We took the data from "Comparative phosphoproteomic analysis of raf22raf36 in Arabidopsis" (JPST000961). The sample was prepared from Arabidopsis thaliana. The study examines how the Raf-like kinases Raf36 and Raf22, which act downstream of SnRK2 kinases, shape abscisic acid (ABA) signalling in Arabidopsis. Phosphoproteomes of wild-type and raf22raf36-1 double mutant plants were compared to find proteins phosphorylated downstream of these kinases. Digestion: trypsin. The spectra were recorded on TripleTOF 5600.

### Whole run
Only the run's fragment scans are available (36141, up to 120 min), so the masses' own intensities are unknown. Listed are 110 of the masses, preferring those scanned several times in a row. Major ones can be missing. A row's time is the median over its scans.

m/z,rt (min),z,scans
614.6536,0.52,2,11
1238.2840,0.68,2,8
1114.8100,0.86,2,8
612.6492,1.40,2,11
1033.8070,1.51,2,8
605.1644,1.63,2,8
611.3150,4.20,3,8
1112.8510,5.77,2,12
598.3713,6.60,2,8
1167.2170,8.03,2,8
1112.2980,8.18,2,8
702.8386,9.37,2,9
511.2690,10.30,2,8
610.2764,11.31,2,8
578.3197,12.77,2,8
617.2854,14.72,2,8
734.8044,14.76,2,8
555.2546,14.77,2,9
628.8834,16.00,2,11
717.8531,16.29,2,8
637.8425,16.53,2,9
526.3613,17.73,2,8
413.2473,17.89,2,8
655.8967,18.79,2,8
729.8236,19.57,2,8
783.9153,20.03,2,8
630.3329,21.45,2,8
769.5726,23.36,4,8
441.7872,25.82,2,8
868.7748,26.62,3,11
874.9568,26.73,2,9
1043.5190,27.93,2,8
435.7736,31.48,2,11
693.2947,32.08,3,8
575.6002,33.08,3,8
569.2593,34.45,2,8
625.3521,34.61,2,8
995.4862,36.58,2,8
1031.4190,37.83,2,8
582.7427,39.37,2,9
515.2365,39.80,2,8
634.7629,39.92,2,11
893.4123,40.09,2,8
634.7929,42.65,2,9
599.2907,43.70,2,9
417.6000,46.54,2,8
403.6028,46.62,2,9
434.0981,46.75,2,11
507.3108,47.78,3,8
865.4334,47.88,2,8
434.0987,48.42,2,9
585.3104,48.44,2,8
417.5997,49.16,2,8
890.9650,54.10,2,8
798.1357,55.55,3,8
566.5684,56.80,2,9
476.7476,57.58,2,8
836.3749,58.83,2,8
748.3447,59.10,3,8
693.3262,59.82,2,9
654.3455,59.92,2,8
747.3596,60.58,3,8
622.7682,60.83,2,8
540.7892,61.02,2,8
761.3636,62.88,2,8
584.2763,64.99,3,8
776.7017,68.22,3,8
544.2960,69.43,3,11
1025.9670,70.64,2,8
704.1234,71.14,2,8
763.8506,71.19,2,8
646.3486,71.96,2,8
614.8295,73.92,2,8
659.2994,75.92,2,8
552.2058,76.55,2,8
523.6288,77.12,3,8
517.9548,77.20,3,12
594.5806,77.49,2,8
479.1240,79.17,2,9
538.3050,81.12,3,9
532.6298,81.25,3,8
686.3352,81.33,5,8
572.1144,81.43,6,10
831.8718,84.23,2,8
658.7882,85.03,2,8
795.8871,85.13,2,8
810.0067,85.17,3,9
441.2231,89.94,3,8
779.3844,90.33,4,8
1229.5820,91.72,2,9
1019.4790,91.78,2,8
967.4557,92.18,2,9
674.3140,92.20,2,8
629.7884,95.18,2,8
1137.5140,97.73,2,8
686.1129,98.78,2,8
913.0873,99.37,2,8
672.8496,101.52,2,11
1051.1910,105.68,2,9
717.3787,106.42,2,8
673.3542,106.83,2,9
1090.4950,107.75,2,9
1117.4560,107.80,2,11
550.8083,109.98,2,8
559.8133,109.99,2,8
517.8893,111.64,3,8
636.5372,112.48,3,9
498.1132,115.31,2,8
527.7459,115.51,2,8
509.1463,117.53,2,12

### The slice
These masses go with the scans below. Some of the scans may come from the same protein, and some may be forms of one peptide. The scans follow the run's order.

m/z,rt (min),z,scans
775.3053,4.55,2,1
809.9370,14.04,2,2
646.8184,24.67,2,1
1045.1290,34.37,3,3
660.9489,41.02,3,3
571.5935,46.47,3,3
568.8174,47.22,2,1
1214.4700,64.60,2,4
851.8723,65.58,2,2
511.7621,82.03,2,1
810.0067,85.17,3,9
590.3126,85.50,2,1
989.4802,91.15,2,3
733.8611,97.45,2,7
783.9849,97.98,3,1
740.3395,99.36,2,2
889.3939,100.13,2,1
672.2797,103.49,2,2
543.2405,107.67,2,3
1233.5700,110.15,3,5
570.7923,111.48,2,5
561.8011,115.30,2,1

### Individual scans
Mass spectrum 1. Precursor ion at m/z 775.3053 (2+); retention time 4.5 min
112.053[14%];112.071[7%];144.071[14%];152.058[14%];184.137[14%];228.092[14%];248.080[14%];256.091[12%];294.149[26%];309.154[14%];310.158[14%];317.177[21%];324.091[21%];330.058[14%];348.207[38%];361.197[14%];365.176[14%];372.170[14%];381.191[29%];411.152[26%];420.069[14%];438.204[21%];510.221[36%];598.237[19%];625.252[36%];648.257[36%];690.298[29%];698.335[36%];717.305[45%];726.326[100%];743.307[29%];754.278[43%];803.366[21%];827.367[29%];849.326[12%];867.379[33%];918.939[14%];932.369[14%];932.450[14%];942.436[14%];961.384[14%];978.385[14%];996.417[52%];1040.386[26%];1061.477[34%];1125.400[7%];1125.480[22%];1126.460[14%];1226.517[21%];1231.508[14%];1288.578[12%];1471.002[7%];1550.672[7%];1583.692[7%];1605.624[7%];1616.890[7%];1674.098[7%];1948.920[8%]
Candidate peptides:
  VGS(ph)TEEIEDESM(ox)K - 0.95
What each peak is: 294.15: y2+ +M(ox)K | 510.22: y4+ +ES | 625.25: y5+ +D | 754.28: y6+ +E | 867.38: y7+ +I | 996.42: y8+ +E | 1125.48: y9+ +E | 1226.52: y10+ +T | 324.09: b3+ +VGS(ph) | 1040.39: b9+ | 690.30: y6-CH4SO+ | 648.26: y11-H3PO4++ | 698.34: b7-H3PO4+ | 827.37: b8-H3PO4+ | 726.33: p-H3PO4++ | 743.31: p-CH4SO++

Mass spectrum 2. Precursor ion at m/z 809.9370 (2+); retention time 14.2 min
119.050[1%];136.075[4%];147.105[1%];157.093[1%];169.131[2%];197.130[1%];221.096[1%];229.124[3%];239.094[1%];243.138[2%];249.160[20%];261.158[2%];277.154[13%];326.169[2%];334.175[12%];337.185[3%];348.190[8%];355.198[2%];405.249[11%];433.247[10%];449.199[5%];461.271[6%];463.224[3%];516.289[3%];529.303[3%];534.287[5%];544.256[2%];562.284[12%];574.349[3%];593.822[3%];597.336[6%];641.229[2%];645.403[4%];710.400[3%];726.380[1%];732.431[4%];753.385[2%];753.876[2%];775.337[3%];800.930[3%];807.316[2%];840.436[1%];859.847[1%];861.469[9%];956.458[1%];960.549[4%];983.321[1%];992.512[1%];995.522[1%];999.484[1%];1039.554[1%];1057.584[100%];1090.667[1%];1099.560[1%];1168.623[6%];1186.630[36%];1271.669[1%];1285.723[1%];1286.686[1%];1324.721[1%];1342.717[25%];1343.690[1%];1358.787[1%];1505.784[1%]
Candidate peptides:
  LYGVEPVESAILSGGK - 0.99
What each peak is: 261.16: y3+ +GGK | 348.19: y4+ +S | 461.27: y5+ +L | 574.35: y6+ +I | 645.40: y7+ +A | 732.43: y8+ +S | 861.47: y9+ +E | 960.55: y10+ +V | 1057.58: y11+ +P | 529.30: y11++ | 1186.63: y12+ +E | 593.82: y12++ | 1285.72: y13+ +V | 1342.72: y14+ +G | 1505.78: y15+ +Y | 753.39: y15++ | 277.15: b2+ +LY | 334.18: b3+ +G | 433.25: b4+ +V | 562.28: b5+ +E | 1271.67: b12+ | 1168.62: y12-H2O+ | 1324.72: y14-H2O+ | 956.46: b9-H2O+ | 249.16: a2+ | 405.25: a4+ | 800.93: p-H2O++ | 197.13: PV internal | 326.17: VEP internal | 136.08: Y immonium

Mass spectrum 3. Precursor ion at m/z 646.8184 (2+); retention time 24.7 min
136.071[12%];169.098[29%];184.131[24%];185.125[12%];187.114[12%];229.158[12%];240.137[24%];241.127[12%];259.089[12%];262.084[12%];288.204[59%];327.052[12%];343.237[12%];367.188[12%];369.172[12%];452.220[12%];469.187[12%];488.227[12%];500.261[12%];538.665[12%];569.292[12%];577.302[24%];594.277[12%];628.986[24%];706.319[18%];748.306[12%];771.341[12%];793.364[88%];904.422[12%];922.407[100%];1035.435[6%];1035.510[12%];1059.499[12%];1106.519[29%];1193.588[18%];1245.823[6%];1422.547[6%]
Candidate peptides:
  VSALESESSDLR - 0.99
What each peak is: 288.20: y2+ +LR | 577.30: y5+ +SSD | 793.36: y7+ +SE | 922.41: y8+ +E | 1035.51: y9+ +L | 1106.52: y10+ +A | 1193.59: y11+ +S | 169.10: b2-H2O+ | 240.14: b3-H2O+ | 569.29: b6-H2O+

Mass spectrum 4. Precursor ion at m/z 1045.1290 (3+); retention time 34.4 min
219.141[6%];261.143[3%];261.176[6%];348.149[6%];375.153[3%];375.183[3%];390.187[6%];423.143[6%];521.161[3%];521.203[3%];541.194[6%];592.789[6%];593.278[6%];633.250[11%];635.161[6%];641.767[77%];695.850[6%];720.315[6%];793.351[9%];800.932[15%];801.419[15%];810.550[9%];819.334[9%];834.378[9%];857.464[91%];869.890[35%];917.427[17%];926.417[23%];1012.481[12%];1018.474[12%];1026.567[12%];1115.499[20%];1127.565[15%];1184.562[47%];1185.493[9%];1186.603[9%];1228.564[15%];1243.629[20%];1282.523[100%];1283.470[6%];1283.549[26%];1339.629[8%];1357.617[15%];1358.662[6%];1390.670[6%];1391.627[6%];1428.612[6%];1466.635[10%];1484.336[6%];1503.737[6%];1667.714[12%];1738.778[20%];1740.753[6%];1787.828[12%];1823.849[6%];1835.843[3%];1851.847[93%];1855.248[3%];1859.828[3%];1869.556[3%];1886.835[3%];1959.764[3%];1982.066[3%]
Candidate peptides:
  TVDDGIHELFTEYM(ox)ALPS(ph)PQNTTSEGGK - 0.80
  TVDDGIHELFTEYM(ox)ALPSPQNTTS(ph)EGGK - 0.05
What each peak is for the first candidate: 793.35: y8+ | 1018.47: y10+ +PQ | 1185.49: y11+ +S(ph) | 1282.52: y12+ +P | 641.77: y12++ | 1466.64: y14+ +AL | 1228.56: b11+ | 1357.62: b12+ +E | 1667.71: b14+ +YM(ox) | 834.38: b14++ | 1738.78: b15+ +A | 869.89: b15++ | 1851.85: b16+ +L | 926.42: b16++ | 1184.56: y12-H3PO4+ | 592.79: y12-H3PO4++ | 633.25: y12-NH3++ | 720.32: b7-H2O+ | 1339.63: b12-H2O+ | 1787.83: b16-CH4SO+ | 917.43: b16-H2O++ | 1428.61: b25-NH3++ | 1823.85: a16+ | 1012.48: p-H3PO4+++ | 541.19: TEYM(ox) internal

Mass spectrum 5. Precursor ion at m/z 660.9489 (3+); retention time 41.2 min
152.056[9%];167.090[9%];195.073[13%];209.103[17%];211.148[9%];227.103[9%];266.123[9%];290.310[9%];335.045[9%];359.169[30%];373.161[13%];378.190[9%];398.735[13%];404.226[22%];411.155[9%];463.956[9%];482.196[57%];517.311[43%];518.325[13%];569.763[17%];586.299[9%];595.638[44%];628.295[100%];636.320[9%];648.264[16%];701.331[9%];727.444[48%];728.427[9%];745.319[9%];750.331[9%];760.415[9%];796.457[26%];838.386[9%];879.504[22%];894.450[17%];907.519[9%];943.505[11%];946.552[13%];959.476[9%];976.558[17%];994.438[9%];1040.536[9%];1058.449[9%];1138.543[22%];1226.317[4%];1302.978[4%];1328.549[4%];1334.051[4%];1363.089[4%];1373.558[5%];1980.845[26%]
Candidate peptides:
  AHGTDPS(ph)PPM(ox)S(ph)PILGATR - 0.99
What each peak is: 404.23: y4+ | 517.31: y5+ +L | 727.44: y7+ +PI | 894.45: y8+ +S(ph) | 1138.54: y10+ +PM(ox) | 569.76: y10++ | 750.33: y13++ +PS(ph)P | 209.10: b2+ +AH | 266.12: b3+ +G | 482.20: b5+ +TD | 796.46: y8-H3PO4+ | 398.74: y8-H3PO4++ | 943.51: y9-H3PO4+ | 1040.54: y10-H3PO4+ | 701.33: y13-H3PO4++ | 648.26: b7-H3PO4+ | 745.32: b8-H3PO4+ | 373.16: b8-H3PO4++ | 628.30: p-H3PO4+++

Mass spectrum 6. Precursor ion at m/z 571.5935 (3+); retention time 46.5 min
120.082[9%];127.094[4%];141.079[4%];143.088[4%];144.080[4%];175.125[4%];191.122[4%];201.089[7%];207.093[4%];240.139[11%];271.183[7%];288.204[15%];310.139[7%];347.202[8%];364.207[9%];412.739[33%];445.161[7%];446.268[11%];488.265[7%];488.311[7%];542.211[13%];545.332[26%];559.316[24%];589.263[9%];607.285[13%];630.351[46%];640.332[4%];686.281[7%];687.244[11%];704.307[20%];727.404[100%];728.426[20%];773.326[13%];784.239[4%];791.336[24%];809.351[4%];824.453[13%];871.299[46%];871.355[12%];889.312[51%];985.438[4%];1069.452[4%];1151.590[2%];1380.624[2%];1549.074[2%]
Candidate peptides:
  TRS(ph)FDDSPPAAAELR - 0.55
  T(ph)RSFDDSPPAAAELR - 0.45
What each peak is for the first candidate: 288.20: y2+ +LR | 559.32: y5+ +AAE | 630.35: y6+ +A | 727.40: y7+ +P | 364.21: y7++ | 824.45: y8+ +P | 412.74: y8++ | 687.24: b5+ | 889.31: b7+ +DS | 445.16: b7++ | 542.21: b9++ +PP | 589.26: b5-H3PO4+ | 704.31: b6-H3PO4+ | 791.34: b7-H3PO4+ | 871.30: b7-H2O+ | 985.44: b9-H3PO4+ | 120.08: F immonium

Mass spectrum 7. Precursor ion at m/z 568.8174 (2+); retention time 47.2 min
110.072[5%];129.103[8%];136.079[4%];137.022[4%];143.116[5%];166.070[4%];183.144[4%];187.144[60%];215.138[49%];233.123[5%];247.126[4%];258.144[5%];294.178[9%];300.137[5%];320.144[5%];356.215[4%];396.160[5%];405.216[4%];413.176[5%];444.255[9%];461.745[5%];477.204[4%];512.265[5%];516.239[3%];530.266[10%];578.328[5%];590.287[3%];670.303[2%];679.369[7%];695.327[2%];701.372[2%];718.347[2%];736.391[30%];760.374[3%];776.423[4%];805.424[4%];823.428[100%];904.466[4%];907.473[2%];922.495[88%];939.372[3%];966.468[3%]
Candidate peptides:
  TLVSGTGQVFK - 0.99
What each peak is: 294.18: y2+ +FK | 578.33: y5+ +GQV | 679.37: y6+ +T | 736.39: y7+ +G | 823.43: y8+ +S | 922.50: y9+ +V | 461.75: y9++ | 215.14: b2+ +TL | 805.42: y8-H2O+ | 904.47: y9-H2O+ | 187.14: a2+

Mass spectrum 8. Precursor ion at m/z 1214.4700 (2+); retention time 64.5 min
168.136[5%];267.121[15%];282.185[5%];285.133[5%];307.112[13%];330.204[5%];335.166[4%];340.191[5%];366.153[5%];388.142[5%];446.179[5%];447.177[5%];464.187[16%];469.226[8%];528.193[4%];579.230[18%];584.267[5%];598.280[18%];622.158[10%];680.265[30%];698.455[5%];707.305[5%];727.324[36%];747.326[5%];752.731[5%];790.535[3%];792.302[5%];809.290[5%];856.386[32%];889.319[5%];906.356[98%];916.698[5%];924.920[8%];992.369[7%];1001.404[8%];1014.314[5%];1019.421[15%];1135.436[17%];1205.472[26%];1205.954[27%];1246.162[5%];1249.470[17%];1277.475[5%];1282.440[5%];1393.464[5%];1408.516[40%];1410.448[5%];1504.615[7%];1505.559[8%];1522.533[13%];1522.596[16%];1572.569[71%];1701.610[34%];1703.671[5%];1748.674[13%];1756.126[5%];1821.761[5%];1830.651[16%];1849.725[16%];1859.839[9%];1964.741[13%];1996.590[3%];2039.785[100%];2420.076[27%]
Candidate peptides:
  AGGSDPLEEYC(cam)NDNPETDEC(cam)R - 0.99
What each peak is: 464.19: y3+ +EC(cam)R | 579.23: y4+ +D | 680.27: y5+ +T | 906.36: y7+ +PE | 1135.44: y9+ +DN | 1249.47: y10+ +N | 1572.57: y12+ +YC(cam) | 1701.61: y13+ +E | 1830.65: y14+ +E | 388.14: b5+ | 598.28: b7+ +PL | 727.32: b8+ +E | 1019.42: b10+ +EY | 1408.52: b13+ +C(cam)ND | 1522.60: b14+ +N | 1748.67: b16+ +PE | 1849.73: b17+ +T | 1964.74: b18+ +D | 446.18: y3-H2O+ | 889.32: y7-NH3+ | 1001.40: b10-H2O+ | 1505.56: b14-NH3+ | 1205.47: p-H2O++ | 1205.95: p-NH3++ | 469.23: PLEE internal

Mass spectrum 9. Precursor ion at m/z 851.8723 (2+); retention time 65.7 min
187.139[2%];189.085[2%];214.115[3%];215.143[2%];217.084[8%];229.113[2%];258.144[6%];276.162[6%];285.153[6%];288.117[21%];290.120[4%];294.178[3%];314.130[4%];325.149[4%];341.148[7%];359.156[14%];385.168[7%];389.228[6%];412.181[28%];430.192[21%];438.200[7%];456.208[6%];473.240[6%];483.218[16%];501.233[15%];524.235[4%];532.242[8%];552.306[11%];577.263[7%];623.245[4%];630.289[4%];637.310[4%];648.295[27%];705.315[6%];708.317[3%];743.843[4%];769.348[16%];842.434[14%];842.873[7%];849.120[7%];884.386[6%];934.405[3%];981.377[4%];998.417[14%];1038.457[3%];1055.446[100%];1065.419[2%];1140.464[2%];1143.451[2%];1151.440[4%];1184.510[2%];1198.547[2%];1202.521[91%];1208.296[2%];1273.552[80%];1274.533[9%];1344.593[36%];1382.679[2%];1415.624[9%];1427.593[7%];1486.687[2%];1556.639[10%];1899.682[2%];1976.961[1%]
Candidate peptides:
  SEAAAAFGNDGC(cam)YLEK - 0.99
What each peak is: 552.31: y4+ | 769.35: y6+ +GC(cam) | 884.39: y7+ +D | 998.42: y8+ +N | 1055.45: y9+ +G | 1202.52: y10+ +F | 1273.55: y11+ +A | 1344.59: y12+ +A | 1415.62: y13+ +A | 708.32: y13++ | 1486.69: y14+ +A | 743.84: y14++ | 217.08: b2+ +SE | 288.12: b3+ +A | 359.16: b4+ +A | 430.19: b5+ +A | 501.23: b6+ +A | 648.30: b7+ +F | 705.32: b8+ +G | 934.41: b10+ +ND | 1151.44: b12+ +GC(cam) | 1427.59: b14+ +YL | 1556.64: b15+ +E | 258.14: y2-H2O+ | 1184.51: y10-H2O+ | 341.15: b4-H2O+ | 412.18: b5-H2O+ | 483.22: b6-H2O+ | 630.29: b7-H2O+ | 189.09: a2+ | 842.87: p-H2O++

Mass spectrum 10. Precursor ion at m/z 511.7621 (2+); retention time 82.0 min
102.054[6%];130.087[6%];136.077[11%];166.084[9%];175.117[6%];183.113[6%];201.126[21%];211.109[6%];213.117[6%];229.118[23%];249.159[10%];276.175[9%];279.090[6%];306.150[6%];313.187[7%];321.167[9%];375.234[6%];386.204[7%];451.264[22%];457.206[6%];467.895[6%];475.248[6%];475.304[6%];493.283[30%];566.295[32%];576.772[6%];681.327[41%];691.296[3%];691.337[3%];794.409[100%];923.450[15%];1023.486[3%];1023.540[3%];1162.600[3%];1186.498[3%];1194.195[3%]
Candidate peptides:
  VEIDDYLR - 0.99
What each peak is: 175.12: y1+ +R | 451.26: y3+ +YL | 566.30: y4+ +D | 681.33: y5+ +D | 794.41: y6+ +I | 923.45: y7+ +E | 229.12: b2+ +VE | 211.11: b2-H2O+ | 201.13: a2+ | 102.05: E immonium | 136.08: Y immonium

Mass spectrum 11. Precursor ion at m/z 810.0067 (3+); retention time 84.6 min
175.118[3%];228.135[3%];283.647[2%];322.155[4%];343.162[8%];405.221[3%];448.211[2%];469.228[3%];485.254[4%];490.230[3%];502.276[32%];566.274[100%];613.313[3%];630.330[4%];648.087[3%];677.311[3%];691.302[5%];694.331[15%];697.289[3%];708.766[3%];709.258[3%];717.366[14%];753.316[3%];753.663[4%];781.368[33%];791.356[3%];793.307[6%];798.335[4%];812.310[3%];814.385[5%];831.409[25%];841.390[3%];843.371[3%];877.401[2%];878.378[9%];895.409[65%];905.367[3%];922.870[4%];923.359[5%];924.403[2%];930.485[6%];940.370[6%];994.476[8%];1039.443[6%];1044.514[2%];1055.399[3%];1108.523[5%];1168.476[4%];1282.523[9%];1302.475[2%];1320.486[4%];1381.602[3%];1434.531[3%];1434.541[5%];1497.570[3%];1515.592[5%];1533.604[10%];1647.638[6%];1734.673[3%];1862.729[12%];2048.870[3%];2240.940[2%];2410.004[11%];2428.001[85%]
Candidate peptides: no peptide assigned

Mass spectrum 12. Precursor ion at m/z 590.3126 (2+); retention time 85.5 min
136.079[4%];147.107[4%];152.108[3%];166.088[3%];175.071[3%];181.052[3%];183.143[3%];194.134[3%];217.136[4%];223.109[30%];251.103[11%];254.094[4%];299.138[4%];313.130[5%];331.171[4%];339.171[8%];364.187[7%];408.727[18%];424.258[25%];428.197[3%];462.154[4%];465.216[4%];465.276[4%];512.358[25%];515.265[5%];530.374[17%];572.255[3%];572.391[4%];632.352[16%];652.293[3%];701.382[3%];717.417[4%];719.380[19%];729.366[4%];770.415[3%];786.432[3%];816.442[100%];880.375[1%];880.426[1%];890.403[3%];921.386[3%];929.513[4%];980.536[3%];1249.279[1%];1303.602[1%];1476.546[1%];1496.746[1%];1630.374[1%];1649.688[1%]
Candidate peptides:
  SYLPSGGPFVR - 0.65
What each peak is: 632.35: y6+ | 719.38: y7+ +S | 816.44: y8+ +P | 408.73: y8++ | 929.51: y9+ +L | 251.10: b2+ +SY | 364.19: b3+ +L | 701.38: y7-H2O+ | 223.11: a2+

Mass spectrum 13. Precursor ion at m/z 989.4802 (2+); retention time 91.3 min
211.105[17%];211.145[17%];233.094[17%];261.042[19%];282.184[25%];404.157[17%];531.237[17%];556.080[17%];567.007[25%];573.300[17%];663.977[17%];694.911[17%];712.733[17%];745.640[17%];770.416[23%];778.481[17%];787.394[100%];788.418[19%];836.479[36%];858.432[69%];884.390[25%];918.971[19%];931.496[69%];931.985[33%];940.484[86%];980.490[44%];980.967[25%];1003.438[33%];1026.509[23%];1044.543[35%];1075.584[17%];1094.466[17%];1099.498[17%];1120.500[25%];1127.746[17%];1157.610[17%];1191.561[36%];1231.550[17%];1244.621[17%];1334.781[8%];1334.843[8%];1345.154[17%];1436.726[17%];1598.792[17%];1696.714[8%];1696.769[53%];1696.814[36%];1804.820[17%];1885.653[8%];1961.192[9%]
Candidate peptides:
  PLAPSTS(ph)SLSVAPAESEVR - 0.25
  PLAPSTSS(ph)LSVAPAESEVR - 0.20
  PLAPS(ph)TSSLSVAPAESEVR - 0.20
  PLAPST(ph)SSLSVAPAESEVR - 0.15
What each peak is for the first candidate: 787.39: y7+ | 858.43: y8+ +A | 1044.54: y10+ +SV | 1157.61: y11+ +L | 1696.77: y16+ | 211.15: b2+ +PL | 282.18: b3+ +A | 1191.56: b12+ | 1026.51: y10-H2O+ | 1598.79: y16-H3PO4+ | 1003.44: b10-H2O+ | 940.48: p-H3PO4++ | 980.49: p-H2O++ | 980.97: p-NH3++

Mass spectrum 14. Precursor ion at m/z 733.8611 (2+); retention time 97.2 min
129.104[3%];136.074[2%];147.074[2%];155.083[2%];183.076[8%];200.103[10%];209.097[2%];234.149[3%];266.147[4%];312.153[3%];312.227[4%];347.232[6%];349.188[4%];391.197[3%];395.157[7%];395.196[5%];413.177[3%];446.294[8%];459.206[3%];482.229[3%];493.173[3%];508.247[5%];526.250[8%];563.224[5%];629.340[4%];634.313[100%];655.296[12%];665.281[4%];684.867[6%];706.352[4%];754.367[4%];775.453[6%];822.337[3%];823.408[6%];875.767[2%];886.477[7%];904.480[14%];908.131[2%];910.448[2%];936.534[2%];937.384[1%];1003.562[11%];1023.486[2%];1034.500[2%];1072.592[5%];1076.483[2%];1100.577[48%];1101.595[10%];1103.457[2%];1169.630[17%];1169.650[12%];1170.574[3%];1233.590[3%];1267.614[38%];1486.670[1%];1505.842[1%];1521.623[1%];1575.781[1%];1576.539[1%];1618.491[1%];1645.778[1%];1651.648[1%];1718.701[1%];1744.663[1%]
Candidate peptides:
  AQPS(ph)VESLEVLSK - 0.99
What each peak is: 234.15: y2+ +SK | 347.23: y3+ +L | 446.29: y4+ +V | 775.45: y7+ +SLE | 1003.56: y9+ +VE | 1170.57: y10+ +S(ph) | 1267.61: y11+ +P | 634.31: y11++ | 200.10: b2+ +AQ | 563.22: b5+ +PS(ph)V | 1233.59: b11+ | 886.48: y8-H2O+ | 1072.59: y10-H3PO4+ | 1169.65: y11-H3PO4+ | 183.08: b2-NH3+ | 1103.46: b10-NH3+ | 684.87: p-H3PO4++ | 459.21: ESLE internal | 493.17: PS(ph)VE internal

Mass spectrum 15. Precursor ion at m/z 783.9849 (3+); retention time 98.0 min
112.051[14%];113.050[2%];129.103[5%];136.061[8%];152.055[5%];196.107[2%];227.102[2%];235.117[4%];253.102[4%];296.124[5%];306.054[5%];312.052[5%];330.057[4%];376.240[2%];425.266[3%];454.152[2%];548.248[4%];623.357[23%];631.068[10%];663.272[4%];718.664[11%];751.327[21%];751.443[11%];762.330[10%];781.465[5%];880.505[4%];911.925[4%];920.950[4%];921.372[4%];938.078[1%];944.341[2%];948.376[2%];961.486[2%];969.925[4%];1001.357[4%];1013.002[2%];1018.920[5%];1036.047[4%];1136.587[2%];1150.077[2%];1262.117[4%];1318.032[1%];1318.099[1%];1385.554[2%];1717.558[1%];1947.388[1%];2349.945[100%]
Candidate peptides:
  SPEPHDS(ph)SEADS(ph)AEKPTHIR - 0.50
  SPEPHDSS(ph)EADS(ph)AEKPTHIR - 0.35
What each peak is for the first candidate: 425.27: y3+ +HIR | 623.36: y5+ +PT | 751.44: y6+ +K | 376.24: y6++ | 880.51: y7+ +E | 1018.92: y17++ | 548.25: b5+ | 663.27: b6+ +D | 969.93: y17-H3PO4++ | 296.12: b3-H2O+ | 948.38: b9-H3PO4+ | 751.33: p-H3PO4+++ | 2349.95: p+

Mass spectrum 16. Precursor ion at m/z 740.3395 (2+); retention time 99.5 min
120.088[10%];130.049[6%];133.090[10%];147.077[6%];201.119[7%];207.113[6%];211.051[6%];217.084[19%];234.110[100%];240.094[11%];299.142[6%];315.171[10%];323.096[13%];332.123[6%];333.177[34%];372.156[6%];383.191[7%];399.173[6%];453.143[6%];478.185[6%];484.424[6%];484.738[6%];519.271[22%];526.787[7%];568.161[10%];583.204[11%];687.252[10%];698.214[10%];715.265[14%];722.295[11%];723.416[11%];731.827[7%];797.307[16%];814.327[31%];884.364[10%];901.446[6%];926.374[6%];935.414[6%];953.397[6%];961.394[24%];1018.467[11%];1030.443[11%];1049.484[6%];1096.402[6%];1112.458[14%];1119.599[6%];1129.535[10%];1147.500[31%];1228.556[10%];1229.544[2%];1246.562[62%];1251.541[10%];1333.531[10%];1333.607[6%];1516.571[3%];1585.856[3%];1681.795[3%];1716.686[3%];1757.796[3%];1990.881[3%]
Candidate peptides:
  NNQQDDVFSVVSQ - 0.99
What each peak is: 147.08: y1+ +Q | 234.11: y2+ +S | 333.18: y3+ +V | 519.27: y5+ +SV | 715.27: b6+ | 814.33: b7+ +V | 961.39: b8+ +F | 1147.50: b10+ +SV | 1246.56: b11+ +V | 1333.61: b12+ +S | 130.05: y1-NH3+ | 217.08: y2-NH3+ | 315.17: y3-H2O+ | 583.20: b5-NH3+ | 797.31: b7-NH3+ | 1030.44: b9-H2O+ | 1228.56: b11-H2O+ | 1229.54: b11-NH3+ | 731.83: p-NH3++

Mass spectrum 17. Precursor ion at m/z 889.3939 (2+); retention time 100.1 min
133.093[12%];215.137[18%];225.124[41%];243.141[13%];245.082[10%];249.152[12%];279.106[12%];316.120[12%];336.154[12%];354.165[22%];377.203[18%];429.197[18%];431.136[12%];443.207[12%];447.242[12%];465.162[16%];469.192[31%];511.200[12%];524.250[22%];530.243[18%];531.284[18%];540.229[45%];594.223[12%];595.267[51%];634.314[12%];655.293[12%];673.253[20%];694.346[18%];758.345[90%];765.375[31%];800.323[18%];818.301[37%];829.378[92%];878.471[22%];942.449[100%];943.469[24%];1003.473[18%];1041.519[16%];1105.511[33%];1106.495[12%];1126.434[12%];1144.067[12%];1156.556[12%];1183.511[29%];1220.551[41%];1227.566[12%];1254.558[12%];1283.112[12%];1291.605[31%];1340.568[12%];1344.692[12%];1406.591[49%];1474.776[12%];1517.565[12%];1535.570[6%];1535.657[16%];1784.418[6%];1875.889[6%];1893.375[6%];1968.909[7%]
Candidate peptides:
  ELEDADYLAYAM(ox)ETK - 0.99
What each peak is: 377.20: y3+ +ETK | 595.27: y5+ +AM(ox) | 758.35: y6+ +Y | 829.38: y7+ +A | 942.45: y8+ +L | 1105.51: y9+ +Y | 1220.55: y10+ +D | 1291.61: y11+ +A | 1406.59: y12+ +D | 1535.66: y13+ +E | 1183.51: b10+ | 1254.56: b11+ +A | 765.38: y7-CH4SO+ | 1041.52: y9-CH4SO+ | 1156.56: y10-CH4SO+ | 225.12: b2-H2O+ | 354.17: b3-H2O+ | 469.19: b4-H2O+ | 540.23: b5-H2O+ | 215.14: a2+ | 429.20: LEDA internal | 465.16: DADY internal

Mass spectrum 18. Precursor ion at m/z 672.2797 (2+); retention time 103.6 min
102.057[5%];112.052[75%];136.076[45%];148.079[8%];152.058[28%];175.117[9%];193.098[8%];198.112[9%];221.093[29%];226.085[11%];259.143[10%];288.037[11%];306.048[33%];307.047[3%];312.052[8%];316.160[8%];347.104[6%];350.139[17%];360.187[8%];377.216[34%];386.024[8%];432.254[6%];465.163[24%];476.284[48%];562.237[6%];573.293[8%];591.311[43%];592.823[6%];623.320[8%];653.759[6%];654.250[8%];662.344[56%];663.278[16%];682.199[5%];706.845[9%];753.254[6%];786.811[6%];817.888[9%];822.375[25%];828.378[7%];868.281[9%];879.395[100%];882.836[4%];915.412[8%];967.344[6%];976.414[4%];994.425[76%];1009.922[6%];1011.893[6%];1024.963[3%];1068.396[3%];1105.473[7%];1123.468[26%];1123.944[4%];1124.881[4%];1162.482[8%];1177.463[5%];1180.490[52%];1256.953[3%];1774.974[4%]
Candidate peptides:
  YGEDGC(cam)ADVTTR - 0.99
What each peak is: 175.12: y1+ +R | 377.22: y3+ +TT | 476.28: y4+ +V | 591.31: y5+ +D | 662.34: y6+ +A | 822.38: y7+ +C(cam) | 879.40: y8+ +G | 994.43: y9+ +D | 1123.47: y10+ +E | 562.24: y10++ | 1180.49: y11+ +G | 221.09: b2+ +YG | 350.14: b3+ +E | 465.16: b4+ +D | 753.25: b7+ +GC(cam)A | 868.28: b8+ +D | 967.34: b9+ +V | 1068.40: b10+ +T | 259.14: y2-NH3+ | 360.19: y3-NH3+ | 573.29: y5-H2O+ | 976.41: y9-H2O+ | 1105.47: y10-H2O+ | 1162.48: y11-H2O+ | 193.10: a2+ | 663.28: p-H2O++ | 347.10: C(cam)AD internal | 136.08: Y immonium

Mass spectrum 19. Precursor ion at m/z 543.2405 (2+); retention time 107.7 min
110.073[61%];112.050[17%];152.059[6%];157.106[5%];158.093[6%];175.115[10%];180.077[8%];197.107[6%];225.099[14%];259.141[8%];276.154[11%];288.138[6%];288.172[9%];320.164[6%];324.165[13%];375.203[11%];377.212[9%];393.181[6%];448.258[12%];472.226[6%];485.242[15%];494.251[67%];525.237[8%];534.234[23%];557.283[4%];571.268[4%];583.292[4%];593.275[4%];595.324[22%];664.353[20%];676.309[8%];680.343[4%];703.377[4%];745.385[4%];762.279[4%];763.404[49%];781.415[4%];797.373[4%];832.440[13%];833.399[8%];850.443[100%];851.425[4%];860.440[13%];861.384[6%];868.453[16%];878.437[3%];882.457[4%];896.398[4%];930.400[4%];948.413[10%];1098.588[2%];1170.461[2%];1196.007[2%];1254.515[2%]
Candidate peptides:
  HSVS(ph)FATTR - 0.99
What each peak is: 377.21: y3+ +TTR | 448.26: y4+ +A | 595.32: y5+ +F | 861.38: y7+ +VS(ph) | 948.41: y8+ +S | 225.10: b2+ +HS | 324.17: b3+ +V | 157.11: y1-H2O+ | 158.09: y1-NH3+ | 259.14: y2-NH3+ | 763.40: y7-H3PO4+ | 850.44: y8-H3PO4+ | 930.40: y8-H2O+ | 393.18: b4-H3PO4+ | 197.11: a2+ | 494.25: p-H3PO4++ | 534.23: p-H2O++ | 110.07: H immonium

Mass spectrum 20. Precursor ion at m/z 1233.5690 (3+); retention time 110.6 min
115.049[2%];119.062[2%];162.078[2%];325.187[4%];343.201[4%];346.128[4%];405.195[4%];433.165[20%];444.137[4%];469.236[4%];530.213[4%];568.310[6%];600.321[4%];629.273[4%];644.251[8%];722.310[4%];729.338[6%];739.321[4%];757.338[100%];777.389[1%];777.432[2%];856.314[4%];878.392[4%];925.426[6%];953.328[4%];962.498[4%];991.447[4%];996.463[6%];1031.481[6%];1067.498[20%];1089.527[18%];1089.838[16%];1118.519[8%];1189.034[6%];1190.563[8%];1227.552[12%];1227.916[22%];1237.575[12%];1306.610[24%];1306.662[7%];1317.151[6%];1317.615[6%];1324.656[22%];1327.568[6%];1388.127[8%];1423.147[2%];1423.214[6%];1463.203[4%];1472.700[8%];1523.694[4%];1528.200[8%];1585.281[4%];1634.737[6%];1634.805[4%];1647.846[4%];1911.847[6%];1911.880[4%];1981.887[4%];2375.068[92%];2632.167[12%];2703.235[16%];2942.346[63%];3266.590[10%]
Candidate peptides:
  (ac)-SSESPNLPAAAGTVPDNHPPPPPVVTAAEAGSDDS(ph)PK - 0.75
  (ac)-SSESPNLPAAAGTVPDNHPPPPPVVTAAEAGS(ph)DDSPK - 0.15
What each peak is for the first candidate: 856.31: y8+ | 1327.57: y13+ | 1911.88: y19+ | 2375.07: y23+ | 1237.58: y24++ +V | 2632.17: y26+ +GT | 2703.24: y27+ +A | 1423.15: y29++ +AA | 2942.35: y30+ +P | 1528.20: y31++ +L | 3266.59: y33+ +PN | 1190.56: y36+++ +SES | 346.13: b3+ +(ac)-SSE | 433.17: b4+ +S | 530.21: b5+ +P | 644.25: b6+ +N | 757.34: b7+ +L | 925.43: b9+ +PA | 996.46: b10+ +A | 1067.50: b11+ +A | 1324.66: b14+ +GTV | 1981.89: b20+ | 991.45: b20++ | 739.32: b7-H2O+ | 1306.61: b14-H2O+ | 1031.48: b21-NH3++ | 729.34: a7+ | 1227.55: p-H2O+++ | 1227.92: p-NH3+++ | 325.19: PNL internal | 343.20: VTAA internal

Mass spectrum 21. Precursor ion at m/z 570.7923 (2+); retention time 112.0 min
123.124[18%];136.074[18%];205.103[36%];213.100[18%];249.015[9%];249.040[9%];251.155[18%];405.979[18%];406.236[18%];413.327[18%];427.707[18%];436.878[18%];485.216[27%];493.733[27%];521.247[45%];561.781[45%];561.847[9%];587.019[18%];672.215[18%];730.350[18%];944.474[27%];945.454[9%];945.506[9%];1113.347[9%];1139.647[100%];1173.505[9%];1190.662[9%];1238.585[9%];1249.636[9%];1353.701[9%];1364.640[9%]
Candidate peptides: unassigned

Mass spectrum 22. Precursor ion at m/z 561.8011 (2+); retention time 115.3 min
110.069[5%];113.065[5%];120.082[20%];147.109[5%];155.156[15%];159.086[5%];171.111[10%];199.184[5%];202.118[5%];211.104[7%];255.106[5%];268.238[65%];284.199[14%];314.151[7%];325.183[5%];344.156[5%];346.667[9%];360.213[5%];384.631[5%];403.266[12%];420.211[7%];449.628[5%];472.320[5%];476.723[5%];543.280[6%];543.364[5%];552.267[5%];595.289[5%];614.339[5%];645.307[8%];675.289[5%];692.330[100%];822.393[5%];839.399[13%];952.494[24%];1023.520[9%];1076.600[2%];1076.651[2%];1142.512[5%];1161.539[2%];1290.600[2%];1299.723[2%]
Candidate peptides:
  VAIFPSFGER - 0.99
What each peak is: 595.29: y5+ | 692.33: y6+ +P | 346.67: y6++ | 839.40: y7+ +F | 420.21: y7++ | 952.49: y8+ +I | 1023.52: y9+ +A | 171.11: b2+ +VA | 284.20: b3+ +I | 344.16: y3-NH3+ | 822.39: y7-NH3+ | 120.08: F immonium

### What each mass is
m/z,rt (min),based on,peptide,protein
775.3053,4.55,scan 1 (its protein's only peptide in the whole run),VGS(ph)TEEIEDESM(ox)K,TRUD domain-containing protein (A0A654F5B2) (rests on one peptide)
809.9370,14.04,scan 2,LYGVEPVESAILSGGK,OASA1
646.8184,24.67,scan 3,VSALESESSDLR,At4g15545
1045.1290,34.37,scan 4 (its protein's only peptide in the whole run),TVDDGIHELFTEYM(ox)ALPS(ph)PQNTTSEGGK (site uncertain),HAT (rests on one peptide)
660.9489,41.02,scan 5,AHGTDPS(ph)PPM(ox)S(ph)PILGATR,BAM1
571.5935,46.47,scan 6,TRS(ph)FDDSPPAAAELR (site uncertain),FAM63A-like protein (DUF544) (Q8LE63)
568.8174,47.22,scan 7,TLVSGTGQVFK,MDAR2
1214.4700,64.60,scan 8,AGGSDPLEEYC(cam)NDNPETDEC(cam)R,CP12-1
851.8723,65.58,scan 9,SEAAAAFGNDGC(cam)YLEK,CAC2
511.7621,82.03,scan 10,VEIDDYLR,At5g58330
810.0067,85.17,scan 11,unknown,-
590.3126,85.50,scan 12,SYLPSGGPFVR (uncertain),"CAC2, if the peptide is right"
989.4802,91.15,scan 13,PLAPSTS(ph)SLSVAPAESEVR (site uncertain),F15D2.27
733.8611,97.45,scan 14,AQPS(ph)VESLEVLSK,MDAR2
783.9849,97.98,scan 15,SPEPHDS(ph)SEADS(ph)AEKPTHIR (site uncertain),BTR1
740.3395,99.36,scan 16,NNQQDDVFSVVSQ,AGD6
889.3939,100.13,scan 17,ELEDADYLAYAM(ox)ETK,MDAR2
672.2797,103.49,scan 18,YGEDGC(cam)ADVTTR,NIR1
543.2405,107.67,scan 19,HSVS(ph)FATTR,At4g15545
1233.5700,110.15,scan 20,(ac)-SSESPNLPAAAGTVPDNHPPPPPVVTAAEAGSDDS(ph)PK (site uncertain),PTEN2A
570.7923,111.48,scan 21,unknown,-
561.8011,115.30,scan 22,VAIFPSFGER,OASA1

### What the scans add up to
- Scans 2 and 22: 2 peptides of Cysteine synthase 1 (OASA1, P47998). These scans cover residues 202-217 and 292-301 of its 322 residues.
- Scans 3 and 19: 2 peptides of Uncharacterized protein At4g15545 (At4g15545, Q93W28). These scans cover residues 55-66 and 239-247 of its 337 residues.
- Scans 7, 14 and 17: 3 peptides of Monodehydroascorbate reductase 2 (MDAR2, Q93WJ8). These scans cover residues 105-115, 148-162 and 414-426 of its 435 residues.